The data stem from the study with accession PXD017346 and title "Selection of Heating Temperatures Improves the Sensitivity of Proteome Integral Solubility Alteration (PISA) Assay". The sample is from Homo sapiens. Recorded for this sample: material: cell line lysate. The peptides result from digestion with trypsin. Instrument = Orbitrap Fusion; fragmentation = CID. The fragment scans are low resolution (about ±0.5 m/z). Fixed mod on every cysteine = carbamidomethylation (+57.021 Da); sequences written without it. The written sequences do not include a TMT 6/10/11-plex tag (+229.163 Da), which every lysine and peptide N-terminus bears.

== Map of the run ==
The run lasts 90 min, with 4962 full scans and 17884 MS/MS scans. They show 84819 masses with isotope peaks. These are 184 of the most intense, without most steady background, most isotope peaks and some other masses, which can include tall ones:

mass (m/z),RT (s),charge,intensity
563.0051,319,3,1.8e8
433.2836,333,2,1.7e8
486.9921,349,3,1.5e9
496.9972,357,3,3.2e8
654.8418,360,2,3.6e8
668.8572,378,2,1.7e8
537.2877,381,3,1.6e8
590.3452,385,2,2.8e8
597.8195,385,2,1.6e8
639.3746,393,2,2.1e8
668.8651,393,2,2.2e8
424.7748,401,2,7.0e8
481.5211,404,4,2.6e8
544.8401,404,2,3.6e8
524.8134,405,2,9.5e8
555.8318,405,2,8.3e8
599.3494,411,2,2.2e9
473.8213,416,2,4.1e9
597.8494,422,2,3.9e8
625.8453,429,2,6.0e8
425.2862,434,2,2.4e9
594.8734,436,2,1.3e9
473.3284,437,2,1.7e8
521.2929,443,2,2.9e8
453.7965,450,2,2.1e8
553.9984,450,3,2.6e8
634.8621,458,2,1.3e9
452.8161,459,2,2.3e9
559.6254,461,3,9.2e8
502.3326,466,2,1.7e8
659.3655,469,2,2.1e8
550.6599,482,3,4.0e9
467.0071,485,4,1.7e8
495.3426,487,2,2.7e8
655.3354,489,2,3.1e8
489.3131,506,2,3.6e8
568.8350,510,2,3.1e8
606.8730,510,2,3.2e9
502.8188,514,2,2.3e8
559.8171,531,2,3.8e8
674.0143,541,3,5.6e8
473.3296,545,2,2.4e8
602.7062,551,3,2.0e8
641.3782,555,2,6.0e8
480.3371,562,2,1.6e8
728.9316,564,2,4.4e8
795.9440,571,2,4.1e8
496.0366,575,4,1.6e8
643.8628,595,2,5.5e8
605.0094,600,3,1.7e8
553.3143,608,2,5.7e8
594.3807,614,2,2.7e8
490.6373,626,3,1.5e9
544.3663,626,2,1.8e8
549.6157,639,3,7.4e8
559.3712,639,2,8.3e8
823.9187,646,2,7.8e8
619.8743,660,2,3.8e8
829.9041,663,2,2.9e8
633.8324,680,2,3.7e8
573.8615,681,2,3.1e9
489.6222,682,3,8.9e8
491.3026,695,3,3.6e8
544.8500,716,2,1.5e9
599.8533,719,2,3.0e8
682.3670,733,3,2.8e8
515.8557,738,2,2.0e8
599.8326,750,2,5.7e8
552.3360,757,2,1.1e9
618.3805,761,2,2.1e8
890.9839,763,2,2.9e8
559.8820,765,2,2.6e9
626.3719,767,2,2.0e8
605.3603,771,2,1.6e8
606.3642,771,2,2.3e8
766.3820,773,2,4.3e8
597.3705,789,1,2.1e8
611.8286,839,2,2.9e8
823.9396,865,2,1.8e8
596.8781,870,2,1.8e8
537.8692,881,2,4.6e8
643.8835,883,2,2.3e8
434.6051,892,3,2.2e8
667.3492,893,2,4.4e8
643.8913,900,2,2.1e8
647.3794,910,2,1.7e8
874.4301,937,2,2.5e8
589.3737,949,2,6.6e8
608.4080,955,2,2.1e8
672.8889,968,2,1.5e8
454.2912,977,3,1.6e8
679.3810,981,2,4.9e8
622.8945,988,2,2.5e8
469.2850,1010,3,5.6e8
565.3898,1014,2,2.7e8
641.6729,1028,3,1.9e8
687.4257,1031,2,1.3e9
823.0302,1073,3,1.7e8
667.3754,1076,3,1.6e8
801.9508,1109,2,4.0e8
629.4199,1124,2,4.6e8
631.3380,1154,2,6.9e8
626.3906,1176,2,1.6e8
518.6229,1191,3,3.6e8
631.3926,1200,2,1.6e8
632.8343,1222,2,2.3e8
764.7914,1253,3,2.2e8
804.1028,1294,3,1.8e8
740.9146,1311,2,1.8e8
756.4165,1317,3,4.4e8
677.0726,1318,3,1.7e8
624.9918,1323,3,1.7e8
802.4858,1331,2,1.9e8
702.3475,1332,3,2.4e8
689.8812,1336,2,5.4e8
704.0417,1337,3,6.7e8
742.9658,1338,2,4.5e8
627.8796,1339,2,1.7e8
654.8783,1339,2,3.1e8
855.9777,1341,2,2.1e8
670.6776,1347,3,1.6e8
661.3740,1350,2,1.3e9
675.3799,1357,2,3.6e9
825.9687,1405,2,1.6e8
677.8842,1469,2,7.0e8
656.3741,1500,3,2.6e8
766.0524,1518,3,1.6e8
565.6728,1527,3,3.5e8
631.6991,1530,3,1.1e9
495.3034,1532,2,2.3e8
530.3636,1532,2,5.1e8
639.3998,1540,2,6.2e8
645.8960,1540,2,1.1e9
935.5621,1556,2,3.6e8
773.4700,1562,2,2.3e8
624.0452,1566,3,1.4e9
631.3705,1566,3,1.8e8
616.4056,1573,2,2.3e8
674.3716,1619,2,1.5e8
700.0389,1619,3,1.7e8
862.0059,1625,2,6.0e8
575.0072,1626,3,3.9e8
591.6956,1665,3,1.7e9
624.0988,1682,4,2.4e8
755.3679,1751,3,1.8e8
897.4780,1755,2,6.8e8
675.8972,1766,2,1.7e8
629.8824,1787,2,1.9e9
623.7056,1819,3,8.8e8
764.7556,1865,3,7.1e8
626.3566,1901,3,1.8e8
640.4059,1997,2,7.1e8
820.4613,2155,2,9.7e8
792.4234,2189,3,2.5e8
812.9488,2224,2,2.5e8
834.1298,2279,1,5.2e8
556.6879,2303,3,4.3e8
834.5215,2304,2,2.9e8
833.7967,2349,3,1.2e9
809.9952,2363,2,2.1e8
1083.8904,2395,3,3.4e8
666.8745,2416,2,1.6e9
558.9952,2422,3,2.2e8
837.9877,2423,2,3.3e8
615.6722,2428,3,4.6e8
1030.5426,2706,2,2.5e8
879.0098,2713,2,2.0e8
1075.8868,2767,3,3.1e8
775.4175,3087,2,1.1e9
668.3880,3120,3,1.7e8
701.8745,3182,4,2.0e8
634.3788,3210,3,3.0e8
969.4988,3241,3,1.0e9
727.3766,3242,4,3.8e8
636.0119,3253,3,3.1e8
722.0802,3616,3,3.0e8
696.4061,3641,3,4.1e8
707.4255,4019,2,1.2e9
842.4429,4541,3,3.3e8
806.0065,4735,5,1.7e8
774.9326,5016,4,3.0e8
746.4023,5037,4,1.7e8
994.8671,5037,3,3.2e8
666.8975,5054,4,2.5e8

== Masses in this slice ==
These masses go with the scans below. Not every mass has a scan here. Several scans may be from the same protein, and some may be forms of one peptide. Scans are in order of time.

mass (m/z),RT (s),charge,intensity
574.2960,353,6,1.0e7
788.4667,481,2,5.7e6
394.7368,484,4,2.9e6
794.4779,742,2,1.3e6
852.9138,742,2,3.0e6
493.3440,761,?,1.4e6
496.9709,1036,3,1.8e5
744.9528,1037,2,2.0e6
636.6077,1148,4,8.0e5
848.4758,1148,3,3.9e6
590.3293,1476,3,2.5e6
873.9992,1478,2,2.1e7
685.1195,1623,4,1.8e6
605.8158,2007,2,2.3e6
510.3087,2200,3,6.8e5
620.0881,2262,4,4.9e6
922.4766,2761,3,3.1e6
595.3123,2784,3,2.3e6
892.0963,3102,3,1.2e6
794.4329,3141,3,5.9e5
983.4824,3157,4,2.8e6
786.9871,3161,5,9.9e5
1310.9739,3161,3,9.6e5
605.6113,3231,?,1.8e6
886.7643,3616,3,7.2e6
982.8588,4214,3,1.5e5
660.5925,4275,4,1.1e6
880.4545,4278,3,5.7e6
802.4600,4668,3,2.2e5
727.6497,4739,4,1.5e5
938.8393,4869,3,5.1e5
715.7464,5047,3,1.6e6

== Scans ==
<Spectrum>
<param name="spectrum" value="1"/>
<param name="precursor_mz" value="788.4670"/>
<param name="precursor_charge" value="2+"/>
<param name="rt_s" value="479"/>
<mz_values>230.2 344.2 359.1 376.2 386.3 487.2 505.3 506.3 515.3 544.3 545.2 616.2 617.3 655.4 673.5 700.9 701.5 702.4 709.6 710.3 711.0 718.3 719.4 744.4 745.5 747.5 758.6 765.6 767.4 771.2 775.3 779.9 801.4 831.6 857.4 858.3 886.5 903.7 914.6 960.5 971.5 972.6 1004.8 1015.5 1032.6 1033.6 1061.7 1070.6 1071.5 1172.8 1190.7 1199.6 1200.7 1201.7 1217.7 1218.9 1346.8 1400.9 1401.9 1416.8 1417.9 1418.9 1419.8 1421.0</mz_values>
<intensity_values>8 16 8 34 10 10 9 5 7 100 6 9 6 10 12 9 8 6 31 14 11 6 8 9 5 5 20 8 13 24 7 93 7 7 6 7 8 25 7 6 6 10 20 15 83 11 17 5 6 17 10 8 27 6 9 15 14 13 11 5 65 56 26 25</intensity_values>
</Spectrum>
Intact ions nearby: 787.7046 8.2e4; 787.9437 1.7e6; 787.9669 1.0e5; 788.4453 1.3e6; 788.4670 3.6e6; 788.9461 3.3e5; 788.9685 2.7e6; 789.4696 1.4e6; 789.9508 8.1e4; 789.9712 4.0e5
Identified fragments: 359.1 y1-17, 376.2 y1, 386.3 b1, 487.2 a2, 515.3 b2, 544.3 y3, 545.2 y3 13C, 655.4 y4-18, 673.5 y4, 747.5 a4, 758.6 b4-17, 775.3 b4, 779.9 precursor-18^2+, 801.4 y5, 886.5 b5-17, 903.7 b5, 914.6 y6, 1015.5 b6-17, 1032.6 b6, 1033.6 b6 13C, 1061.7 y7, 1172.8 y8-18 or a8, 1190.7 y8, 1200.7 b8, 1201.7 b8 13C
Best hit: REFIQEPAK
Confidence in the match: 0.99

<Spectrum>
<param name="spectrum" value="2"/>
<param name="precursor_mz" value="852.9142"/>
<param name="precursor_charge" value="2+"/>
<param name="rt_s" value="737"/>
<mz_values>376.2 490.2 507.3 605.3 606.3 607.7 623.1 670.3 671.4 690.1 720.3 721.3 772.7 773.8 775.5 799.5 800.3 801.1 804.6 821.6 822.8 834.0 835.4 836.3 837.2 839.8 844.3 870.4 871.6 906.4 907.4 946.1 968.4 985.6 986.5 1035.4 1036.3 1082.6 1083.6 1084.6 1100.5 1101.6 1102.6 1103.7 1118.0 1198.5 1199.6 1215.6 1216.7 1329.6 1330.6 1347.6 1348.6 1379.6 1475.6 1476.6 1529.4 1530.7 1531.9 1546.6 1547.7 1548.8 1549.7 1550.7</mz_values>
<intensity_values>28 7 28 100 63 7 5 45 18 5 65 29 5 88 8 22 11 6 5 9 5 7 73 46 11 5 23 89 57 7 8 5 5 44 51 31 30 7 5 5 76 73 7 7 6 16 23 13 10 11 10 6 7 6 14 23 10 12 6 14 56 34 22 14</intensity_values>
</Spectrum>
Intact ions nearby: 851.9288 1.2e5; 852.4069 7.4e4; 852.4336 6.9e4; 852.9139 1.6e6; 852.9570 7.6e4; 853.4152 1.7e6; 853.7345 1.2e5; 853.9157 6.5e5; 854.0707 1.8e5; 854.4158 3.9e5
Identified fragments: 376.2 y1, 507.3 y2, 605.3 b3, 670.3 y3, 671.4 y3 13C, 720.3 b4, 721.3 b4 13C, 799.5 y4, 835.4 b5, 836.3 b5 13C, 870.4 y5, 871.6 y5 13C, 906.4 b6, 968.4 y6-17, 985.6 y6, 1035.4 b7, 1082.6 y7-18, 1100.5 y7, 1198.5 b8, 1215.6 y8, 1216.7 y8 13C, 1329.6 b9, 1330.6 b9 13C
Best hit: PYDDDAEYMK
Confidence in the match: 0.99

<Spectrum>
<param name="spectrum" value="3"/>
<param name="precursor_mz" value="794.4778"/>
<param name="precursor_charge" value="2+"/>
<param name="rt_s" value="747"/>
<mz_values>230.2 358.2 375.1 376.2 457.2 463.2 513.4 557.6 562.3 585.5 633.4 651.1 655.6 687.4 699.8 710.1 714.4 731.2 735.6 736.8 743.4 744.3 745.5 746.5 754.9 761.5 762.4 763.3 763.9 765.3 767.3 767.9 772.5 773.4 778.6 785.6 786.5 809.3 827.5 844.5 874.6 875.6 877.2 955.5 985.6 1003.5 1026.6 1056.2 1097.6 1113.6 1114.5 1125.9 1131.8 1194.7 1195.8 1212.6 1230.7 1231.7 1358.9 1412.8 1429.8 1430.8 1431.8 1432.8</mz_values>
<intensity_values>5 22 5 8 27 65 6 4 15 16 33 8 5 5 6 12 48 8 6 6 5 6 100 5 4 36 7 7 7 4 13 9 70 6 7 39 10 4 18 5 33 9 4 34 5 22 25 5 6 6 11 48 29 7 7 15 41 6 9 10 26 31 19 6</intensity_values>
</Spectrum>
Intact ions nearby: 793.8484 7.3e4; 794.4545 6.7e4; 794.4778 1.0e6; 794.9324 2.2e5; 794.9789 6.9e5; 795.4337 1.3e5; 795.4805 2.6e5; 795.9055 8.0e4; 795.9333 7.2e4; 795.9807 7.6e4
Identified fragments: 358.2 b1, 376.2 y1, 457.2 b2, 463.2 y2, 562.3 y3, 585.5 b3, 633.4 y4, 714.4 b4, 743.4 y5-18, 744.3 y5-17, 761.5 y5, 762.4 y5 13C, 785.6 precursor-18^2+, 827.5 b5, 874.6 y6, 875.6 y6 13C, 955.5 b6, 985.6 y7-18, 1003.5 y7, 1026.6 b7, 1097.6 a8, 1113.6 y8-18, 1114.5 y8-17, 1125.9 b8, 1131.8 y8, 1194.7 b9-18, 1212.6 b9, 1230.7 y9, 1231.7 y9 13C
Best hit: QVQELQAVSK
Confidence in the match: 0.99

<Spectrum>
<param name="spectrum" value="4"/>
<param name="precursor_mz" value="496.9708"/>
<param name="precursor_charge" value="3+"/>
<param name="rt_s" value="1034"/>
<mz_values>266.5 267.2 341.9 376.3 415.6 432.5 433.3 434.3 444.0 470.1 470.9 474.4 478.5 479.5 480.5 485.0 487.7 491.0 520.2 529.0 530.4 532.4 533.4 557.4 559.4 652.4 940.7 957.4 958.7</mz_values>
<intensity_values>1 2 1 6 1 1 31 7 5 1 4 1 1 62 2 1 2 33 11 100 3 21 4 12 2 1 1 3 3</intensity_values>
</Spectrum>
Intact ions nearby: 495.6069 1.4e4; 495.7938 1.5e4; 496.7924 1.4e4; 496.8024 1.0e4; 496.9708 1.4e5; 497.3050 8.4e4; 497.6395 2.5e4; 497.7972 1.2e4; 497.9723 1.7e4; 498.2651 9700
Identified fragments: 267.2 y3^2+, 376.3 y1, 433.3 y2, 434.3 y2 13C, 444.0 b7^2+, 479.5 b8^2+, 491.0 precursor-18^3+, 520.2 b9-18^2+ or b9-17^2+, 529.0 b9^2+, 532.4 y3, 533.4 y3 13C, 557.4 b10^2+, 957.4 b8
Best hit: MVVVGNGAVGK
Confidence in the match: 0.85
Alternative assignments: MLALGNQVGK (0.05)
More than one peptide fits the precursor and some of the fragments.

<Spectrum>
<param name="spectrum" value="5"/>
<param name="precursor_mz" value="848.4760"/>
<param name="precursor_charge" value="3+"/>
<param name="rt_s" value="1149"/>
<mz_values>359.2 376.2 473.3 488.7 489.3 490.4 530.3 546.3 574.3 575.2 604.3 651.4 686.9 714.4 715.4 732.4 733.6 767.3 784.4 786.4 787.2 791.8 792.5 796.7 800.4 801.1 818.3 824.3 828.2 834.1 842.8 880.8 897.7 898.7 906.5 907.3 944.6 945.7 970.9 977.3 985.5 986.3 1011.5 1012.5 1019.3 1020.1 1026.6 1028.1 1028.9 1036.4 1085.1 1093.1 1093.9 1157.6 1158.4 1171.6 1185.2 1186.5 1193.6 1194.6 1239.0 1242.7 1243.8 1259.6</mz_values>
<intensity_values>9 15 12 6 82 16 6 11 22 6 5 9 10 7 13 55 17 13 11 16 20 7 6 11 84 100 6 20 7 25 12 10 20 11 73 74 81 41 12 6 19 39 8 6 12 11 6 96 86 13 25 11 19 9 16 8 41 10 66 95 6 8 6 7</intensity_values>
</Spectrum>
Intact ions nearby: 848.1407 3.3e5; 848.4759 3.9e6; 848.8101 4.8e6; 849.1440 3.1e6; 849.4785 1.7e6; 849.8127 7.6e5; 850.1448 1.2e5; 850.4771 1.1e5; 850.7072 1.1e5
Identified fragments: 359.2 b1, 376.2 y1, 473.3 b2, 489.3 y2, 490.4 y2 13C, 546.3 a3, 574.3 b3, 575.2 b3 13C, 604.3 y3, 686.9 y8^2+, 714.4 y4-18, 715.4 y4-17, 732.4 y4, 767.3 y9^2+, 784.4 b5, 800.4 b10^2+, 824.3 y10^2+, 842.8 precursor-18^3+, 880.8 y11^2+, 897.7 b12-18^2+ or b6, 906.5 b12^2+, 944.6 y6, 945.7 y6 13C, 970.9 b13^2+, 985.5 y13^2+, 1011.5 b7, 1012.5 b7 13C, 1028.1 b14^2+, 1036.4 y14^2+, 1093.1 y15^2+, 1171.6 b8, 1242.7 b9, 1243.8 b9 13C
Best hit: ENTPLLNCAKPDQDIK
Confidence in the match: 0.99

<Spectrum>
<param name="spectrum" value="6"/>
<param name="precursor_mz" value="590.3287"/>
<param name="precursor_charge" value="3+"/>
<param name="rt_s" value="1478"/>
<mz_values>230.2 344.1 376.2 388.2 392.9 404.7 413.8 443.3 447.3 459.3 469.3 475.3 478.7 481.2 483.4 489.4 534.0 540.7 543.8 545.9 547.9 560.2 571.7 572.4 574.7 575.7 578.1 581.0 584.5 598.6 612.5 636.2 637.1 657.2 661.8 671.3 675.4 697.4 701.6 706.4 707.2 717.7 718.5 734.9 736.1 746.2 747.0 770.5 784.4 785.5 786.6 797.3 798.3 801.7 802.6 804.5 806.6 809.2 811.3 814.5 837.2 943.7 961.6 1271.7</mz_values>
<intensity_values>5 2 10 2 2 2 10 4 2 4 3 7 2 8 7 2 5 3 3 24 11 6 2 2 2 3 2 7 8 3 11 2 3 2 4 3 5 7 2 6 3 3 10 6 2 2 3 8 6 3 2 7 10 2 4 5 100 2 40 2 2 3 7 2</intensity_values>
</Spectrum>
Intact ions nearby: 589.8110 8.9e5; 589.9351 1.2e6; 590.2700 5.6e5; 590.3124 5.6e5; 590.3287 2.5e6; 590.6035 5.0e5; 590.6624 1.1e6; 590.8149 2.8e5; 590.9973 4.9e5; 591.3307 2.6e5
Identified fragments: 376.2 y1, 388.2 b2, 413.8 y5^2+, 447.3 y2, 459.3 b3, 547.9 b8^2+, 612.5 b9^2+, 661.8 b10^2+, 675.4 y4, 697.4 b11^2+, 701.6 b5, 734.9 y11^2+, 814.5 b6, 943.7 b7
Best hit: ASAELIEEEVAK plus a sodium ion in place of a proton (+21.982 Da), site not determined
Confidence in the match: 0.90

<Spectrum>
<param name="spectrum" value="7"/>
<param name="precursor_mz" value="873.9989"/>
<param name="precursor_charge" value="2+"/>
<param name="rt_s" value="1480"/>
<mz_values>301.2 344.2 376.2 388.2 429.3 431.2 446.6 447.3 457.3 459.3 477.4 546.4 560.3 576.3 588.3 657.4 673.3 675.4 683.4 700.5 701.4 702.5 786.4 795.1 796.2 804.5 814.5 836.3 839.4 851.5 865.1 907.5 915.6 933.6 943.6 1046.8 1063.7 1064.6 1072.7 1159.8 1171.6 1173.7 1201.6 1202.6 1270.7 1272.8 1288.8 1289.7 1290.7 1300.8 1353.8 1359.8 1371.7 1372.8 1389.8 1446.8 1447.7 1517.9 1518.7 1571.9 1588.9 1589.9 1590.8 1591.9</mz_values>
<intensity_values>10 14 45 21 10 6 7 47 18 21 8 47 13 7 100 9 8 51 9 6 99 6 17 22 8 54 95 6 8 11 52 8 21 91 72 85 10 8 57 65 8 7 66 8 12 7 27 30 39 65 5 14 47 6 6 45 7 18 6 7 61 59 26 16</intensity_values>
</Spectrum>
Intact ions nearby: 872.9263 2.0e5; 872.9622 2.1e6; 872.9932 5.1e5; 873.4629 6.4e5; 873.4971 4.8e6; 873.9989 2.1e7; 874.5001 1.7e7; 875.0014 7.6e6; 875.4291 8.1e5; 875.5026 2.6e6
Against scan 6, this peptide measures about 21.98 Da lighter. Shared peaks include scan 6's b2, b3, b5, b6, b7, y1, y2 and y4.
Identified fragments: 301.2 b1, 376.2 y1, 388.2 b2, 429.3 y2-18, 431.2 a3, 447.3 y2, 459.3 b3, 546.4 y3, 560.3 a4, 588.3 b4, 657.4 y4-18, 673.3 a5, 675.4 y4, 683.4 b5-18, 701.4 b5, 702.5 b5 13C, 804.5 y5, 814.5 b6, 865.1 precursor-18^2+, 915.6 y6-18 or a7, 933.6 y6, 943.6 b7, 1046.8 y7, 1072.7 b8, 1159.8 y8, 1173.7 a9, 1201.6 b9, 1202.6 b9 13C, 1270.7 y9-18, 1272.8 a10, 1288.8 y9, 1300.8 b10, 1353.8 b11-18, 1359.8 y10, 1371.7 b11, 1372.8 b11 13C, 1446.8 y11, 1447.7 y11 13C
Best hit: ASAELIEEEVAK
Confidence in the match: 0.99

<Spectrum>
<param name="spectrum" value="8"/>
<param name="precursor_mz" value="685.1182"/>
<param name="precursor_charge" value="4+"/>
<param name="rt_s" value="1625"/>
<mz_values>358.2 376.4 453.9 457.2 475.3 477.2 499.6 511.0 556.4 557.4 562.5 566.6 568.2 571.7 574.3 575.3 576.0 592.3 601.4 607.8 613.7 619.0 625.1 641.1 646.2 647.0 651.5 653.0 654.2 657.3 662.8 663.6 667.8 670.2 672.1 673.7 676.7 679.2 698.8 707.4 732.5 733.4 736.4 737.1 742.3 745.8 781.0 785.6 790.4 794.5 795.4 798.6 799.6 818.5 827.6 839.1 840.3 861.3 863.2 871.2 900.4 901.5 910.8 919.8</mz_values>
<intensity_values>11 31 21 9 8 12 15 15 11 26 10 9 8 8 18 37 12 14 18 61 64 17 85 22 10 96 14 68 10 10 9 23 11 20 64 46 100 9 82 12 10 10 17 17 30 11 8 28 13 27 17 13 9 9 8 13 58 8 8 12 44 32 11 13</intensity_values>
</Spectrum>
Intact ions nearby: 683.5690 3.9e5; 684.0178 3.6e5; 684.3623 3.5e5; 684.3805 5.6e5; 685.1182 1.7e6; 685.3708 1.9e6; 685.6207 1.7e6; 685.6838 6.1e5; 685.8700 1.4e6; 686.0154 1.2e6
Identified fragments: 376.4 y1, 557.4 b3, 601.4 y3, 613.7 y15^3+, 625.1 y9^2+, 672.1 b11^2+, 698.8 y10^2+, 742.3 y11^2+, 785.6 b5, 827.6 y13^2+, 871.2 y14^2+, 900.4 b6, 901.5 b6 13C, 919.8 y15^2+
Best hit: TLIIDDPSGNSFVENPHAPQK
Confidence in the match: 0.99

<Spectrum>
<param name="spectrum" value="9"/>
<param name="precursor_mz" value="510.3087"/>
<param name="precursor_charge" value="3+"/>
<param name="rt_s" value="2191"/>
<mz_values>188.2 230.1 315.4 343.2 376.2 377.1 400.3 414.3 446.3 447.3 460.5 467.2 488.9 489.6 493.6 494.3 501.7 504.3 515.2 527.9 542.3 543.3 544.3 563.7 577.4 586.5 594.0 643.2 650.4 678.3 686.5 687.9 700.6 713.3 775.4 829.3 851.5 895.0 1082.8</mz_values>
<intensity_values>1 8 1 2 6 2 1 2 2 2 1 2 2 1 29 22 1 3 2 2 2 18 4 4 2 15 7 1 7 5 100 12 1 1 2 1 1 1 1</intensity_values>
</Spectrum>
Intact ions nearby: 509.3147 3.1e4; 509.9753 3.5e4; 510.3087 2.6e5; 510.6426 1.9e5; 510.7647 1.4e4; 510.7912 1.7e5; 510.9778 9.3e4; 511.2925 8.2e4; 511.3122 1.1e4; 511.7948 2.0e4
Identified fragments: nothing assigned
Best hit: not identified

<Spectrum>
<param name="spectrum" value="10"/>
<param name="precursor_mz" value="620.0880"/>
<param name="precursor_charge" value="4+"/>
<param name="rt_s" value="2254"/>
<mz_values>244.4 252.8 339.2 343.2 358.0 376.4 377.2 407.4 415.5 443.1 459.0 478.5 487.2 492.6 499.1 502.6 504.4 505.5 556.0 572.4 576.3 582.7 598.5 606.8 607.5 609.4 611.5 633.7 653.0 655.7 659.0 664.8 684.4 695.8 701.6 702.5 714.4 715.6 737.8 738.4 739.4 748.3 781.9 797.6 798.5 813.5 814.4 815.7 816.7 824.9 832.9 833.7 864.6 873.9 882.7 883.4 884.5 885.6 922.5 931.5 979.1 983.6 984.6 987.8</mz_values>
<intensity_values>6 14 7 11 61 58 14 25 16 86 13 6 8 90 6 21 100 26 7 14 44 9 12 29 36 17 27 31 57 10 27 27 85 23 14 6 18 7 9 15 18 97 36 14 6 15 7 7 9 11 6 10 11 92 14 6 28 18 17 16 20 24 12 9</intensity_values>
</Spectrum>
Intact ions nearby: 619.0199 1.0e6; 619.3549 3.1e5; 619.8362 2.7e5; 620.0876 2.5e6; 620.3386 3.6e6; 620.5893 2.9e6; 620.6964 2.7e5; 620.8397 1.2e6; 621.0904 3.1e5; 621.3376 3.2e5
Identified fragments: 252.8 y2^2+, 358.0 y4^2+, 376.4 y1, 377.2 y1 13C, 415.5 y5^2+, 459.0 y6^2+, 487.2 y2-17, 504.4 y2, 505.5 y2 13C, 572.4 b3, 606.8 b9^2+, 633.7 y9^2+, 664.8 b10^2+, 714.4 y4, 715.6 y4 13C, 737.8 b11^2+, 748.3 y11^2+, 781.9 b12^2+, 797.6 y12^2+, 813.5 b5, 814.4 b5 13C, 824.9 b13^2+, 832.9 y13^2+, 882.7 b14^2+, 884.5 b6, 885.6 b6 13C, 983.6 b7, 984.6 b7 13C, 987.8 b16^2+
Best hit: VENLQAVQTDFSSDPLQK
Confidence in the match: 0.99

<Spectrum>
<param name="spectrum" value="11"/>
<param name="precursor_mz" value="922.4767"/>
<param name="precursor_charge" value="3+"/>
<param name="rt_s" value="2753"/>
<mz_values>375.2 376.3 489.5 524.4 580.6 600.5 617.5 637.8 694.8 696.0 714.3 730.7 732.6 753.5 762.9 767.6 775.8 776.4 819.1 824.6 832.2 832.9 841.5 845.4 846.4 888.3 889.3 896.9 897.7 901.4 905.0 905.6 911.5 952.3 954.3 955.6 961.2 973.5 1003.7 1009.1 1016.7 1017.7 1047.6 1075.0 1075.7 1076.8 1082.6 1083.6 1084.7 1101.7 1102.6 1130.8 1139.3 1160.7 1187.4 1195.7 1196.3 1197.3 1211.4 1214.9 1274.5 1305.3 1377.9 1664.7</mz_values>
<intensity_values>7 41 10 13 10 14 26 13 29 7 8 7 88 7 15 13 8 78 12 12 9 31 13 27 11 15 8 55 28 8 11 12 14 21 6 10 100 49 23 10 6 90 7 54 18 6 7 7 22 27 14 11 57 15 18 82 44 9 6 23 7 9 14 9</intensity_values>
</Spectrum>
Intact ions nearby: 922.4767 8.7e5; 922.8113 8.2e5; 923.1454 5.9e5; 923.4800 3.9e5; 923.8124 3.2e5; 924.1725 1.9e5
Identified fragments: 376.3 y1, 489.5 y2, 524.4 b7^2+, 600.5 y3-17, 617.5 y3, 637.8 b9^2+, 694.8 b10^2+, 732.6 y4, 767.6 b11-18^2+, 776.4 b11^2+, 832.9 b12^2+, 845.4 y5, 846.4 y5 13C, 888.3 b13-18^2+, 896.9 b13^2+, 955.6 y6-18, 961.2 b14^2+, 973.5 y6, 1017.7 b15^2+, 1047.6 b7, 1075.0 b16^2+, 1084.7 y7-17, 1101.7 y7, 1102.6 y7 13C, 1139.3 b17^2+, 1160.7 b8, 1195.7 b18^2+, 1211.4 y18^2+, 1214.9 y8, 1274.5 b9, 1377.9 y9, 1664.7 b12
Best hit: DFSSHDEINNYLQQIDQLK
Confidence in the match: 0.99

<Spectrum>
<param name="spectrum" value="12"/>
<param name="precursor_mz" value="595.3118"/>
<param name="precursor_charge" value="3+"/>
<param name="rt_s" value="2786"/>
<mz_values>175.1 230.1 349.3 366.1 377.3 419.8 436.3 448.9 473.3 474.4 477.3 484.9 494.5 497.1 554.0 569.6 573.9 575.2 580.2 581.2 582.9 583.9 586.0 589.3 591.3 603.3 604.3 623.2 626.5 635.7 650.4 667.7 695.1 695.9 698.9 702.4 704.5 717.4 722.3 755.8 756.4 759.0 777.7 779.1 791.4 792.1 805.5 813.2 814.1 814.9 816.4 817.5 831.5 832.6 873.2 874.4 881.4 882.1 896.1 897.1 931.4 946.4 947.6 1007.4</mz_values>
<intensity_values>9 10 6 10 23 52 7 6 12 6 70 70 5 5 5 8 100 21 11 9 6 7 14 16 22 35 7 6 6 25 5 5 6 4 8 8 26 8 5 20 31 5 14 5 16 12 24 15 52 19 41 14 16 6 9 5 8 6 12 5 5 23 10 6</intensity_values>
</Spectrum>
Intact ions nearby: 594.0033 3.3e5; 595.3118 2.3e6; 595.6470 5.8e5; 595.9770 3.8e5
Identified fragments: 175.1 y1, 349.3 a1, 377.3 b1, 477.3 y8^2+, 484.9 b6^2+, 583.9 b8^2+, 589.3 precursor-18^3+, 591.3 y10^2+, 603.3 b3, 604.3 b3 13C, 698.9 b10^2+, 702.4 b4, 704.5 y12^2+, 717.4 y6, 755.8 b11^2+, 805.5 b12^2+, 816.4 y7, 817.5 y7 13C, 831.5 b5, 832.6 b5 13C
Best hit: FPEVEDVVMVNVR, carrying a sodium ion in place of a proton (+21.982 Da) at an undetermined site
Confidence in the match: 0.90

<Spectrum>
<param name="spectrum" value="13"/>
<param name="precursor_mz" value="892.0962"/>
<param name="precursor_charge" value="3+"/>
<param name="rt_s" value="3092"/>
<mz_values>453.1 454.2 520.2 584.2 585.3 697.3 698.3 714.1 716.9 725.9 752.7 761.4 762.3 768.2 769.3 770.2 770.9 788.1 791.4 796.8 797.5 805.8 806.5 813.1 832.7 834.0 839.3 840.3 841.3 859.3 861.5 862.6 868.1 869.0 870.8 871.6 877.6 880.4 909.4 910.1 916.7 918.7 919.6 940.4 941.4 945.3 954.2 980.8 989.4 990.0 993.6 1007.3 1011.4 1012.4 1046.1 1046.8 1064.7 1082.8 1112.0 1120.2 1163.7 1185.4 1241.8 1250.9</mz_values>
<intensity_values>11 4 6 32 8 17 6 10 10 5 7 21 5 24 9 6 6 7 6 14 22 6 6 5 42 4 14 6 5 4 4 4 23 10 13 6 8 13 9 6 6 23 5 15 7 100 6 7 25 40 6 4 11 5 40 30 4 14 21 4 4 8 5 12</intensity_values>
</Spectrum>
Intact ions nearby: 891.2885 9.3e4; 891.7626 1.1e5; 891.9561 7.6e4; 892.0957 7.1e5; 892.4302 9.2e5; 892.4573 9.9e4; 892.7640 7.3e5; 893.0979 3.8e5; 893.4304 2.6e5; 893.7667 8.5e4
Identified fragments: 453.1 y3, 454.2 y3 13C, 584.2 y4, 585.3 y4 13C, 697.3 y5, 698.3 y5 13C, 716.9 b11-18^2+, 725.9 b11^2+, 761.4 b12^2+, 768.2 y6, 769.3 y6 13C, 791.4 b5, 796.8 b13^2+, 832.7 b14^2+, 839.3 y7, 840.3 y7 13C, 868.1 b15^2+, 909.4 b16-18^2+, 918.7 b16^2+, 940.4 y8, 941.4 y8 13C, 989.4 b18^2+, 1011.4 y9, 1012.4 y9 13C, 1046.1 b19^2+, 1112.0 b20^2+, 1250.9 b22^2+
Best hit: SFVEVNEEGTEAAAATAAIMM(+15.99)MR
Confidence in the match: 0.45
Alternative assignments: SFVEVNEEGTEAAAATAAIMMM(+15.99)R (0.35); SFVEVNEEGTEAAAATAAIM(+15.99)MMR (0.10)
The peaks do not settle the modification site.

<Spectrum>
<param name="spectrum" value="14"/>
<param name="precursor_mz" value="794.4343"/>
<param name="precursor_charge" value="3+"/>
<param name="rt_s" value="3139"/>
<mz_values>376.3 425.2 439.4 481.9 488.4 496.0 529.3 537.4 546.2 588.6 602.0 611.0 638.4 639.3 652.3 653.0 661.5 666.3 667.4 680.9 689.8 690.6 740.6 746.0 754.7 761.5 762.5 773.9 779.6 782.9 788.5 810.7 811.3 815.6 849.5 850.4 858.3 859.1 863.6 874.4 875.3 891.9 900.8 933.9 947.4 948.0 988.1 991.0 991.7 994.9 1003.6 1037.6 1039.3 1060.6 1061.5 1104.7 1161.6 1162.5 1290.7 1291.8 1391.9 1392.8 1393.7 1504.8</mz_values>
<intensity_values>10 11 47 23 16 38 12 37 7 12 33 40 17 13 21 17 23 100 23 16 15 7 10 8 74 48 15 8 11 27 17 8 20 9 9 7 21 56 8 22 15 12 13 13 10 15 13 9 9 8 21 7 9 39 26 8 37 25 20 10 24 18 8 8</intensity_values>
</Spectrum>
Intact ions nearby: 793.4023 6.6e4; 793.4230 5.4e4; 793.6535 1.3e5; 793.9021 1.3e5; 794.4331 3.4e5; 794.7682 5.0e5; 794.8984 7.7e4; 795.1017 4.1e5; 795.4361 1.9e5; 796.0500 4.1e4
Identified fragments: 439.4 b5^2+, 488.4 y4, 496.0 b6^2+, 529.3 b2, 546.2 b7^2+, 611.0 b8^2+, 638.4 a3, 652.3 b9-18^2+, 661.5 b9^2+, 666.3 b3, 667.4 b3 13C, 680.9 b10-18^2+, 689.8 b10^2+, 754.7 b11^2+, 761.5 y6, 762.5 y6 13C, 788.5 precursor-18^3+, 811.3 b12^2+, 849.5 a5 or y15-18^2+, 858.3 y15^2+, 947.4 b14^2+, 991.0 b15^2+, 1003.6 y8, 1060.6 y9, 1061.5 y9 13C, 1161.6 y10, 1162.5 y10 13C, 1290.7 y11, 1291.8 y11 13C, 1504.8 y13
Best hit: IWHPNITETGEICLSLLR
Confidence in the match: 0.99

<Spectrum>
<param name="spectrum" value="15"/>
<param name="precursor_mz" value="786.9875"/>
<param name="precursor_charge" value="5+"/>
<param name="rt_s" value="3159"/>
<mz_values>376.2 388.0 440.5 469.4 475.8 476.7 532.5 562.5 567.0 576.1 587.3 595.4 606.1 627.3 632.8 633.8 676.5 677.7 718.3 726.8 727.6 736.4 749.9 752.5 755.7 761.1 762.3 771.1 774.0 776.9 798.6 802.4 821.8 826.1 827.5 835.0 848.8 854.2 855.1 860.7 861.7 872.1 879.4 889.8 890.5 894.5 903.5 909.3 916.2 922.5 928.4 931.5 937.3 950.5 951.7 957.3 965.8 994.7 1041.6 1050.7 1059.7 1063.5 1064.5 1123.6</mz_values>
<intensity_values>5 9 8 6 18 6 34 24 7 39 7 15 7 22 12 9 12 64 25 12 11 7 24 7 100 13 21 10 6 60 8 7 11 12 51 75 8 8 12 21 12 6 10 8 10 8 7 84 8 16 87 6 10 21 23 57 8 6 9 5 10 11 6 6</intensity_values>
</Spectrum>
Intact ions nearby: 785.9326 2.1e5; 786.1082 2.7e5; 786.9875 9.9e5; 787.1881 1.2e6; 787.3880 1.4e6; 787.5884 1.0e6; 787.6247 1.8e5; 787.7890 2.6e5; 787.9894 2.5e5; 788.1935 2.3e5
Identified fragments: 376.2 y1, 388.0 y4^2+, 469.4 y5^2+, 532.5 y2, 562.5 y6^2+, 587.3 b4, 677.7 y8^2+, 827.5 y19^3+, 879.4 b6, 937.3 b17^2+ or y5, 950.5 b7, 994.7 y25^3+, 1063.5 b8, 1064.5 b8 13C
Best hit: VNGSYEALSGGSTSEGFEDFTGGVTEWYELRK
Confidence in the match: 0.99

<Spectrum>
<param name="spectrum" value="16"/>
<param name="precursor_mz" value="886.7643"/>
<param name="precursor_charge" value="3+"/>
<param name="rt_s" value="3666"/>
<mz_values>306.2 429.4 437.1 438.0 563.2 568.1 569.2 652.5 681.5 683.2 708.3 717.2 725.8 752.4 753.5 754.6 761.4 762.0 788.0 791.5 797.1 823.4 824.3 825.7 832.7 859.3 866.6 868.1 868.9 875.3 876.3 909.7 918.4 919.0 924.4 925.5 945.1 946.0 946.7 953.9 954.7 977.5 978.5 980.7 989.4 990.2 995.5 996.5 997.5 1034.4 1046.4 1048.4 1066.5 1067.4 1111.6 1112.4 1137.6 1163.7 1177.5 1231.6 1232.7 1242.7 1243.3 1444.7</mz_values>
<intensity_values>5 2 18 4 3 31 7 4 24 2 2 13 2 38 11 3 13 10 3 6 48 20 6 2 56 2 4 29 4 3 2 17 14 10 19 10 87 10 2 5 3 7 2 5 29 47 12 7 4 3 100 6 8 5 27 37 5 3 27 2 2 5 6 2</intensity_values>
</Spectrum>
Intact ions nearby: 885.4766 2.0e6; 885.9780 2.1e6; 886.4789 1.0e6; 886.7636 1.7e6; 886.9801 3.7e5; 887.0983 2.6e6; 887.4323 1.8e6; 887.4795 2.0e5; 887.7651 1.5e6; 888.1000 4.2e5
Identified fragments: 306.2 y2, 437.1 y3, 438.0 y3 13C, 563.2 b3, 568.1 y4, 569.2 y4 13C, 681.5 y5, 725.8 b11^2+, 752.4 y6, 753.5 y6 13C, 761.4 b12^2+, 788.0 b13-18^2+, 791.5 b5, 797.1 b13^2+, 823.4 y7, 824.3 y7 13C, 832.7 b14^2+, 868.1 b15^2+, 909.7 b16-18^2+, 918.4 b16^2+, 924.4 y8, 925.5 y8 13C, 945.1 b17-18^2+, 953.9 b17^2+, 977.5 y9-18, 989.4 b18^2+, 995.5 y9, 996.5 y9 13C, 1034.4 b7, 1046.4 b19^2+, 1066.5 y10, 1067.4 y10 13C, 1111.6 b20^2+, 1137.6 y11, 1163.7 b8, 1177.5 b21^2+, 1242.7 b22^2+
Best hit: SFVEVNEEGTEAAAATAAIMMMR
Confidence in the match: 0.99

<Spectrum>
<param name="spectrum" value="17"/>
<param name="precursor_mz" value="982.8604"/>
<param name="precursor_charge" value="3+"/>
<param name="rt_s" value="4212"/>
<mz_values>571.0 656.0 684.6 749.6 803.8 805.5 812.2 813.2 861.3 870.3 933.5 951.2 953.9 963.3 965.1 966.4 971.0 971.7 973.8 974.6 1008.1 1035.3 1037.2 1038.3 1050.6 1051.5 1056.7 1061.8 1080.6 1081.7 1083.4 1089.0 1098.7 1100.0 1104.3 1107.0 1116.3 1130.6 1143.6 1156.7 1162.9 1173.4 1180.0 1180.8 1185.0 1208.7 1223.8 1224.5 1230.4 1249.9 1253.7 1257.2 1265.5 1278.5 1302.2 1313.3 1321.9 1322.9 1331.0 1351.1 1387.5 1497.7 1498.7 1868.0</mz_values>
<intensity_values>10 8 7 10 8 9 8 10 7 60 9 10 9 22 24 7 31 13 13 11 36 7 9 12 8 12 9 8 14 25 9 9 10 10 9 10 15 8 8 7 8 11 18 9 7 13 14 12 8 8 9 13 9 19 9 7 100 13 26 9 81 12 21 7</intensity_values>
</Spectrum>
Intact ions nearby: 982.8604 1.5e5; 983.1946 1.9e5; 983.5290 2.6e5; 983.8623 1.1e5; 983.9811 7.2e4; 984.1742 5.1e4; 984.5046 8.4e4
Identified fragments: 684.6 b4, 749.6 b11^2+, 861.3 b13-18^2+, 870.3 b13^2+, 933.5 y8, 1051.5 b16^2+, 1080.6 y9, 1208.7 y10, 1321.9 y11, 1322.9 y11 13C, 1497.7 b11
Best hit: IEVLQNELDDVQLQFSEQSTLIR
Confidence in the match: 0.90

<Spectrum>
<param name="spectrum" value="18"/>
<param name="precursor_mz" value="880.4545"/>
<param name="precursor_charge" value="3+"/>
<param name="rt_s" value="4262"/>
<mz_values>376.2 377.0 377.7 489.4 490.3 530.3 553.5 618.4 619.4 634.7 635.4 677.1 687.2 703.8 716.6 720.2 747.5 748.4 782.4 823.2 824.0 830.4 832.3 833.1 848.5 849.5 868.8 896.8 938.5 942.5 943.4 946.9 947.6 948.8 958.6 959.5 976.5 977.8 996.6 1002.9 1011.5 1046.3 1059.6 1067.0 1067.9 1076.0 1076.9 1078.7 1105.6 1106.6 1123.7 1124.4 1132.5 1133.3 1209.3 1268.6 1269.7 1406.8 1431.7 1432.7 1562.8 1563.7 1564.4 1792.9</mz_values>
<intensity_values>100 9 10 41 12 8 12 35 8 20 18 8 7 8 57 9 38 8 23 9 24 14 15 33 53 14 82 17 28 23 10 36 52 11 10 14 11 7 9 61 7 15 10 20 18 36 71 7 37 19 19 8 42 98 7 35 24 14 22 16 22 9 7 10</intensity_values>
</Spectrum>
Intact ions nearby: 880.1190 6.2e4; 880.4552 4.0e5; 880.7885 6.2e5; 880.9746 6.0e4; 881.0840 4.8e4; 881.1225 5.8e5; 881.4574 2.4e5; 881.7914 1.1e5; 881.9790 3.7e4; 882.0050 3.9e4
Identified fragments: 376.2 y1, 489.4 y2, 490.3 y2 13C, 530.3 y7-18^2+, 553.5 b7^2+, 618.4 y3, 619.4 y3 13C, 634.7 b8^2+, 716.6 b9^2+, 747.5 y4, 748.4 y4 13C, 830.4 y5-18, 832.3 b11^2+, 848.5 y5, 896.8 b12^2+ or y12-18^2+, 942.5 b6, 943.4 b6 13C, 946.9 b13^2+, 958.6 y6-18, 959.5 y6-17, 976.5 y6, 1011.5 b14^2+, 1059.6 y7-18, 1067.0 b15-18^2+, 1076.0 b15^2+, 1105.6 b7, 1106.6 b7 13C, 1123.7 b16-18^2+, 1132.5 b16^2+, 1268.6 b8, 1269.7 b8 13C, 1431.7 b9, 1432.7 b9 13C, 1562.8 b10, 1563.7 b10 13C, 1792.9 y12-18
Best hit: INAWDLYYYMTQTEELK
Confidence in the match: 0.99

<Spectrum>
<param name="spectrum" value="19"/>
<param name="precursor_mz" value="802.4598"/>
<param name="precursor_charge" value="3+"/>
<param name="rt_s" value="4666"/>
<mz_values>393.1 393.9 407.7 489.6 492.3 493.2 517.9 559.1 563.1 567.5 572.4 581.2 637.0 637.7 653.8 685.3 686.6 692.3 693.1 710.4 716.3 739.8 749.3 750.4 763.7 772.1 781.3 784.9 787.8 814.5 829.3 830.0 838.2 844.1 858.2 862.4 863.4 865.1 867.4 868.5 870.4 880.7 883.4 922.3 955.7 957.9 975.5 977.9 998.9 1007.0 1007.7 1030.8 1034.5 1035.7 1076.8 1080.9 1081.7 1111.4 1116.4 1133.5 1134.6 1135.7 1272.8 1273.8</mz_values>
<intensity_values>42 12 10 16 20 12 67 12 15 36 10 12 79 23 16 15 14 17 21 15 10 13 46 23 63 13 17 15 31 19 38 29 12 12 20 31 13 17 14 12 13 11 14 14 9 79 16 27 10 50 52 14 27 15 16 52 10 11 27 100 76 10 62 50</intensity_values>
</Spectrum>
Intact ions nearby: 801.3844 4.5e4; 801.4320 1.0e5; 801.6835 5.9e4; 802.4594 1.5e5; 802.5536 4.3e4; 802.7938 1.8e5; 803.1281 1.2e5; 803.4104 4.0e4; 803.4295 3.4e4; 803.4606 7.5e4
Identified fragments: 393.1 y3, 393.9 y3 13C, 492.3 y4, 563.1 y5, 572.4 b4, 637.0 y12^2+, 685.3 b5, 686.6 y13^2+, 692.3 y6, 716.3 b12^2+, 749.3 y7, 750.4 y7 13C, 814.5 b6, 829.3 b14^2+, 862.4 y8, 863.4 y8 13C, 922.3 b16^2+, 957.9 b17^2+, 975.5 y9, 1007.0 b18^2+, 1034.5 b8, 1035.7 b8 13C, 1080.9 b19^2+, 1116.4 b20^2+, 1133.5 b9, 1134.6 b9 13C, 1272.8 y12, 1273.8 y12 13C
Best hit: AISALEYGVPVTLIGEAVFAR
Confidence in the match: 0.99

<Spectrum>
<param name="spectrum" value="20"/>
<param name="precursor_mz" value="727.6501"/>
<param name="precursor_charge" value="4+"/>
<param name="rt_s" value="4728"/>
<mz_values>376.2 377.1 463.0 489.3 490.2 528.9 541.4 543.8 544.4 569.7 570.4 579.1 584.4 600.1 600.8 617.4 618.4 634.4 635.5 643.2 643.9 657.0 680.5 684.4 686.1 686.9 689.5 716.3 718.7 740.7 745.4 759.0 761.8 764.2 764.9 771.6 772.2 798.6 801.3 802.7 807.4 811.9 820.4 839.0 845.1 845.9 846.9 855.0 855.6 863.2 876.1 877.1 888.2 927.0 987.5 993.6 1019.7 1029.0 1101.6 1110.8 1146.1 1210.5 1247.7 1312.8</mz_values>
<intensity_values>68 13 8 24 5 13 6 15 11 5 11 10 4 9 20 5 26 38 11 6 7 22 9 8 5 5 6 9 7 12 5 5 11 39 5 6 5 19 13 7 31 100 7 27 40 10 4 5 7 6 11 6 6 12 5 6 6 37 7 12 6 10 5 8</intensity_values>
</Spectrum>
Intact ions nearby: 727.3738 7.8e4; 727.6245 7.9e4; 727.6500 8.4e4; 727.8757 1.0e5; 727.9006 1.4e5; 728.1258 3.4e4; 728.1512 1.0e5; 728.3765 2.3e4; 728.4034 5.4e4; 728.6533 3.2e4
Identified fragments: 376.2 y1, 377.1 y1 13C, 489.3 y2, 490.2 y2 13C, 618.4 y3, 657.0 b10^2+, 689.5 y4, 771.6 b12^2+, 798.6 y12^2+, 855.0 y13^2+, 987.5 b7, 1019.7 b17-18^2+, 1029.0 b17^2+, 1210.5 b20^2+, 1312.8 b10
Best hit: EPGLFDVVIINDSLDQAYAELK
Confidence in the match: 0.90

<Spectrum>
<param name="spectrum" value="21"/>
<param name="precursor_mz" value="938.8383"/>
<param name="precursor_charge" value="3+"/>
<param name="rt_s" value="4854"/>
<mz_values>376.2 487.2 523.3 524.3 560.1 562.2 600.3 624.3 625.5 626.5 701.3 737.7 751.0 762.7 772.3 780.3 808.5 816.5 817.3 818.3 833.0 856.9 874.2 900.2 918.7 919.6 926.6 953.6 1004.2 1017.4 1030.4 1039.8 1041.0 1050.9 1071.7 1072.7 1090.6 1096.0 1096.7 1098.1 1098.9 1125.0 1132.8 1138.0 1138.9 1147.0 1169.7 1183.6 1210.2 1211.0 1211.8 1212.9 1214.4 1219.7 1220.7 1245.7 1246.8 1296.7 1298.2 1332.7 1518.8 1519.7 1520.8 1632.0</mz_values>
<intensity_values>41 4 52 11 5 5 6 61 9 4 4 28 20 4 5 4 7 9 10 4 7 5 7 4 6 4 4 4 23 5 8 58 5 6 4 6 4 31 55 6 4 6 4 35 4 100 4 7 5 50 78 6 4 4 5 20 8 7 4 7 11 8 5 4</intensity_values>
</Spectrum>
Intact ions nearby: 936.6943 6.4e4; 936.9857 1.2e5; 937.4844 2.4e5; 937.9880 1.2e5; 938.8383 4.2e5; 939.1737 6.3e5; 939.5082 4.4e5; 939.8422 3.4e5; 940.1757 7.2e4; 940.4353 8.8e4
Identified fragments: 376.2 y1, 487.2 b3, 523.3 y2, 524.3 y2 13C, 600.3 b4, 624.3 y3, 625.5 y3 13C, 737.7 y4, 751.0 b13-18^2+, 808.5 y5, 816.5 b14^2+, 817.3 b6, 818.3 b6 13C, 874.2 b15^2+, 1004.2 b17^2+, 1017.4 b8, 1039.8 b18^2+, 1096.0 b19^2+, 1147.0 b20^2+, 1183.6 y8, 1211.0 b21-18^2+, 1245.7 b10, 1246.8 b10 13C, 1296.7 y9, 1332.7 b11, 1518.8 b13, 1519.7 b13 13C, 1632.0 b14
Best hit: GSLLGCSIDISSVLDMEAITFK
Confidence in the match: 0.99

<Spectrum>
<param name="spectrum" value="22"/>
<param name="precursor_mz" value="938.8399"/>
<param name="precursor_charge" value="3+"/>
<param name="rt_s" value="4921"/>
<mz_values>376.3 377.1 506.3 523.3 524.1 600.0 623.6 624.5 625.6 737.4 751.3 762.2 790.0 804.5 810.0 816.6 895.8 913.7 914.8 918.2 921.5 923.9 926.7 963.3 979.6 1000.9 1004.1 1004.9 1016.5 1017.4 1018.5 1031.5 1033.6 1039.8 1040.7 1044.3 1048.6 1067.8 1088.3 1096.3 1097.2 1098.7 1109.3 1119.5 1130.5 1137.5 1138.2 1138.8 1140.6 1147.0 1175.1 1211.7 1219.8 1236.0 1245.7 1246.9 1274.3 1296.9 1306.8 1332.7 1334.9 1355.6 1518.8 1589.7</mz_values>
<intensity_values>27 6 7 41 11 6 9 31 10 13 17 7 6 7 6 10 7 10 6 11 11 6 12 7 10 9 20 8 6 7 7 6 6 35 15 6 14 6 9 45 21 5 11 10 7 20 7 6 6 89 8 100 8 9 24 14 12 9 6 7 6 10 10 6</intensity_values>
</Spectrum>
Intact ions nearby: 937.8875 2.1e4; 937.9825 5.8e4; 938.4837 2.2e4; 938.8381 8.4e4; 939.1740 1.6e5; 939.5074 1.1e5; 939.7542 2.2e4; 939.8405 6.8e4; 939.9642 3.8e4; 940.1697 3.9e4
The same precursor as scan 21. Recurring here: that scan's b18^2+, b19^2+, b20^2+, y1, y2, y3, y4 and y9.
Identified fragments: 376.3 y1, 506.3 y2-17, 523.3 y2, 623.6 b10^2+, 624.5 y3, 625.6 y3 13C, 737.4 y4, 816.6 b14^2+, 1004.1 b17^2+, 1017.4 b8, 1039.8 b18^2+, 1096.3 b19^2+, 1147.0 b20^2+, 1245.7 b10, 1246.9 b10 13C, 1296.9 y9, 1332.7 b11, 1518.8 b13
Best hit: GSLLGCSIDISSVLDMEAITFK
Confidence in the match: 0.90

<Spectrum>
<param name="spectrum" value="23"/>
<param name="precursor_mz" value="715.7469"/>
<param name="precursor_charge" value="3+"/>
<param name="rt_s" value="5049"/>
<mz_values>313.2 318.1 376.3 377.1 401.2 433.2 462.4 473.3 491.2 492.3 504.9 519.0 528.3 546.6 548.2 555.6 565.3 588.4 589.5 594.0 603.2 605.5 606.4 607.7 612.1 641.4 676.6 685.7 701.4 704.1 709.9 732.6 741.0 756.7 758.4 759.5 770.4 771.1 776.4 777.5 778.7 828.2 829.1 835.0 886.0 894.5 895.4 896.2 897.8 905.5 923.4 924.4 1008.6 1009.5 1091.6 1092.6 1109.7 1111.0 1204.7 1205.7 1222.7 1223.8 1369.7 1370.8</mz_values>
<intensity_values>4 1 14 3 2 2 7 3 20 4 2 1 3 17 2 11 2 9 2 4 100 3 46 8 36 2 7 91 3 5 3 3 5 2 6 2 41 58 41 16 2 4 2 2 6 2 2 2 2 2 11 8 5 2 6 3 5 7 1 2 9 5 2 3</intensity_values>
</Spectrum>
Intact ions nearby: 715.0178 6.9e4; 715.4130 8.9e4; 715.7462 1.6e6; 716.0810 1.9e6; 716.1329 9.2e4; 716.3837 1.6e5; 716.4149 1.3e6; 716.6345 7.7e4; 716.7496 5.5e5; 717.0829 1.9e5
Identified fragments: 376.3 y1, 377.1 y1 13C, 462.4 y6^2+, 473.3 y2-18, 491.2 y2, 492.3 y2 13C, 546.6 b7-18^2+, 555.6 b7^2+, 588.4 y3-18, 589.5 y3-18 13C, 603.2 b8-18^2+ or b3, 606.4 y3, 612.1 b8^2+, 685.7 b9^2+, 701.4 y4-18, 758.4 y5-18, 759.5 y5-18 13C, 770.4 b11^2+, 776.4 y5, 777.5 y5 13C, 895.4 b5, 923.4 y6, 1008.6 b6, 1009.5 b6 13C, 1091.6 b7-18, 1092.6 b7-18 13C, 1109.7 b7, 1222.7 b8, 1223.8 b8 13C, 1369.7 b9
Best hit: LLFEYLTLFGIDDK
Confidence in the match: 0.99

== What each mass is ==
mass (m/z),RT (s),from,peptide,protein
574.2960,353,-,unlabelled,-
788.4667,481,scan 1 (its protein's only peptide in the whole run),REFIQEPAK,PRMT5 (rests on one peptide)
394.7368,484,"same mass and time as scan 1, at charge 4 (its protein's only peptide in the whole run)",REFIQEPAK,PRMT5 (rests on one peptide)
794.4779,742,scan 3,QVQELQAVSK,a variant or close relative of GOLGB1
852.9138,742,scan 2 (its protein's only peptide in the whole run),PYDDDAEYMK,FLII (rests on one peptide)
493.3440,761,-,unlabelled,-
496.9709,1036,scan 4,MVVVGNGAVGK,RAB23
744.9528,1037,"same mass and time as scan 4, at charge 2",MVVVGNGAVGK,RAB23
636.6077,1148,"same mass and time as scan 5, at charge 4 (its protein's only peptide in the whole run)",ENTPLLNCAKPDQDIK,EFNB2 (rests on one peptide)
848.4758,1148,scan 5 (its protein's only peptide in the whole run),ENTPLLNCAKPDQDIK,EFNB2 (rests on one peptide)
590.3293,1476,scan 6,ASAELIEEEVAK + a sodium ion in place of a proton (+21.982 Da) (site open),HARS1
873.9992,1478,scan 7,ASAELIEEEVAK,HARS1
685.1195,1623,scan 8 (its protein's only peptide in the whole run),TLIIDDPSGNSFVENPHAPQK,ZPR1 (rests on one peptide)
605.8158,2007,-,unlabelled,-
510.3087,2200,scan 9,unlabelled,-
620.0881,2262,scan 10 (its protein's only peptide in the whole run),VENLQAVQTDFSSDPLQK,PREB (rests on one peptide)
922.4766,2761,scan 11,DFSSHDEINNYLQQIDQLK,GOLGB1
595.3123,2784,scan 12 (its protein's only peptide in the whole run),"FPEVEDVVMVNVR plus a sodium ion in place of a proton (+21.982 Da), site not determined",EIF2S1 (rests on one peptide)
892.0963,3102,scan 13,SFVEVNEEGTEAAAATAAIMM(+15.99)MR (site uncertain),SERPINB6
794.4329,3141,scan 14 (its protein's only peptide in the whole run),IWHPNITETGEICLSLLR,UBE2F (rests on one peptide)
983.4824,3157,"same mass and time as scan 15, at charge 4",VNGSYEALSGGSTSEGFEDFTGGVTEWYELRK,CAPN1
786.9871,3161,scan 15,VNGSYEALSGGSTSEGFEDFTGGVTEWYELRK,CAPN1
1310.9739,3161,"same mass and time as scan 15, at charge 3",VNGSYEALSGGSTSEGFEDFTGGVTEWYELRK,CAPN1
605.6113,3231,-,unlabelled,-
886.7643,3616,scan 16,SFVEVNEEGTEAAAATAAIMMMR,SERPINB6
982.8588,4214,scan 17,IEVLQNELDDVQLQFSEQSTLIR,GOLGB1
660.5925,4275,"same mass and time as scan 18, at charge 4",INAWDLYYYMTQTEELK,NLN
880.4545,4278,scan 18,INAWDLYYYMTQTEELK,NLN
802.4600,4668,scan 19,AISALEYGVPVTLIGEAVFAR,PGD
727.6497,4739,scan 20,EPGLFDVVIINDSLDQAYAELK,GUK1
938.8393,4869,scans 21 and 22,GSLLGCSIDISSVLDMEAITFK,CAPN1
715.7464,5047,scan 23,LLFEYLTLFGIDDK,HARS1

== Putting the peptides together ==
- Scans 3, 11 and 17: 3 peptides of Golgin subfamily B member 1 (GOLGB1, Q14789) or of its close relatives.
- Scans 6, 7 and 23: 2 peptides of Histidine--tRNA ligase, cytoplasmic (HARS1, P12081). These scans cover residues 26-37 and 304-317 of its 509 residues.
- Scans 15, 21 and 22: 2 peptides of Calpain-1 catalytic subunit (CAPN1, P07384). These scans cover residues 198-229 and 245-266 of its 714 residues.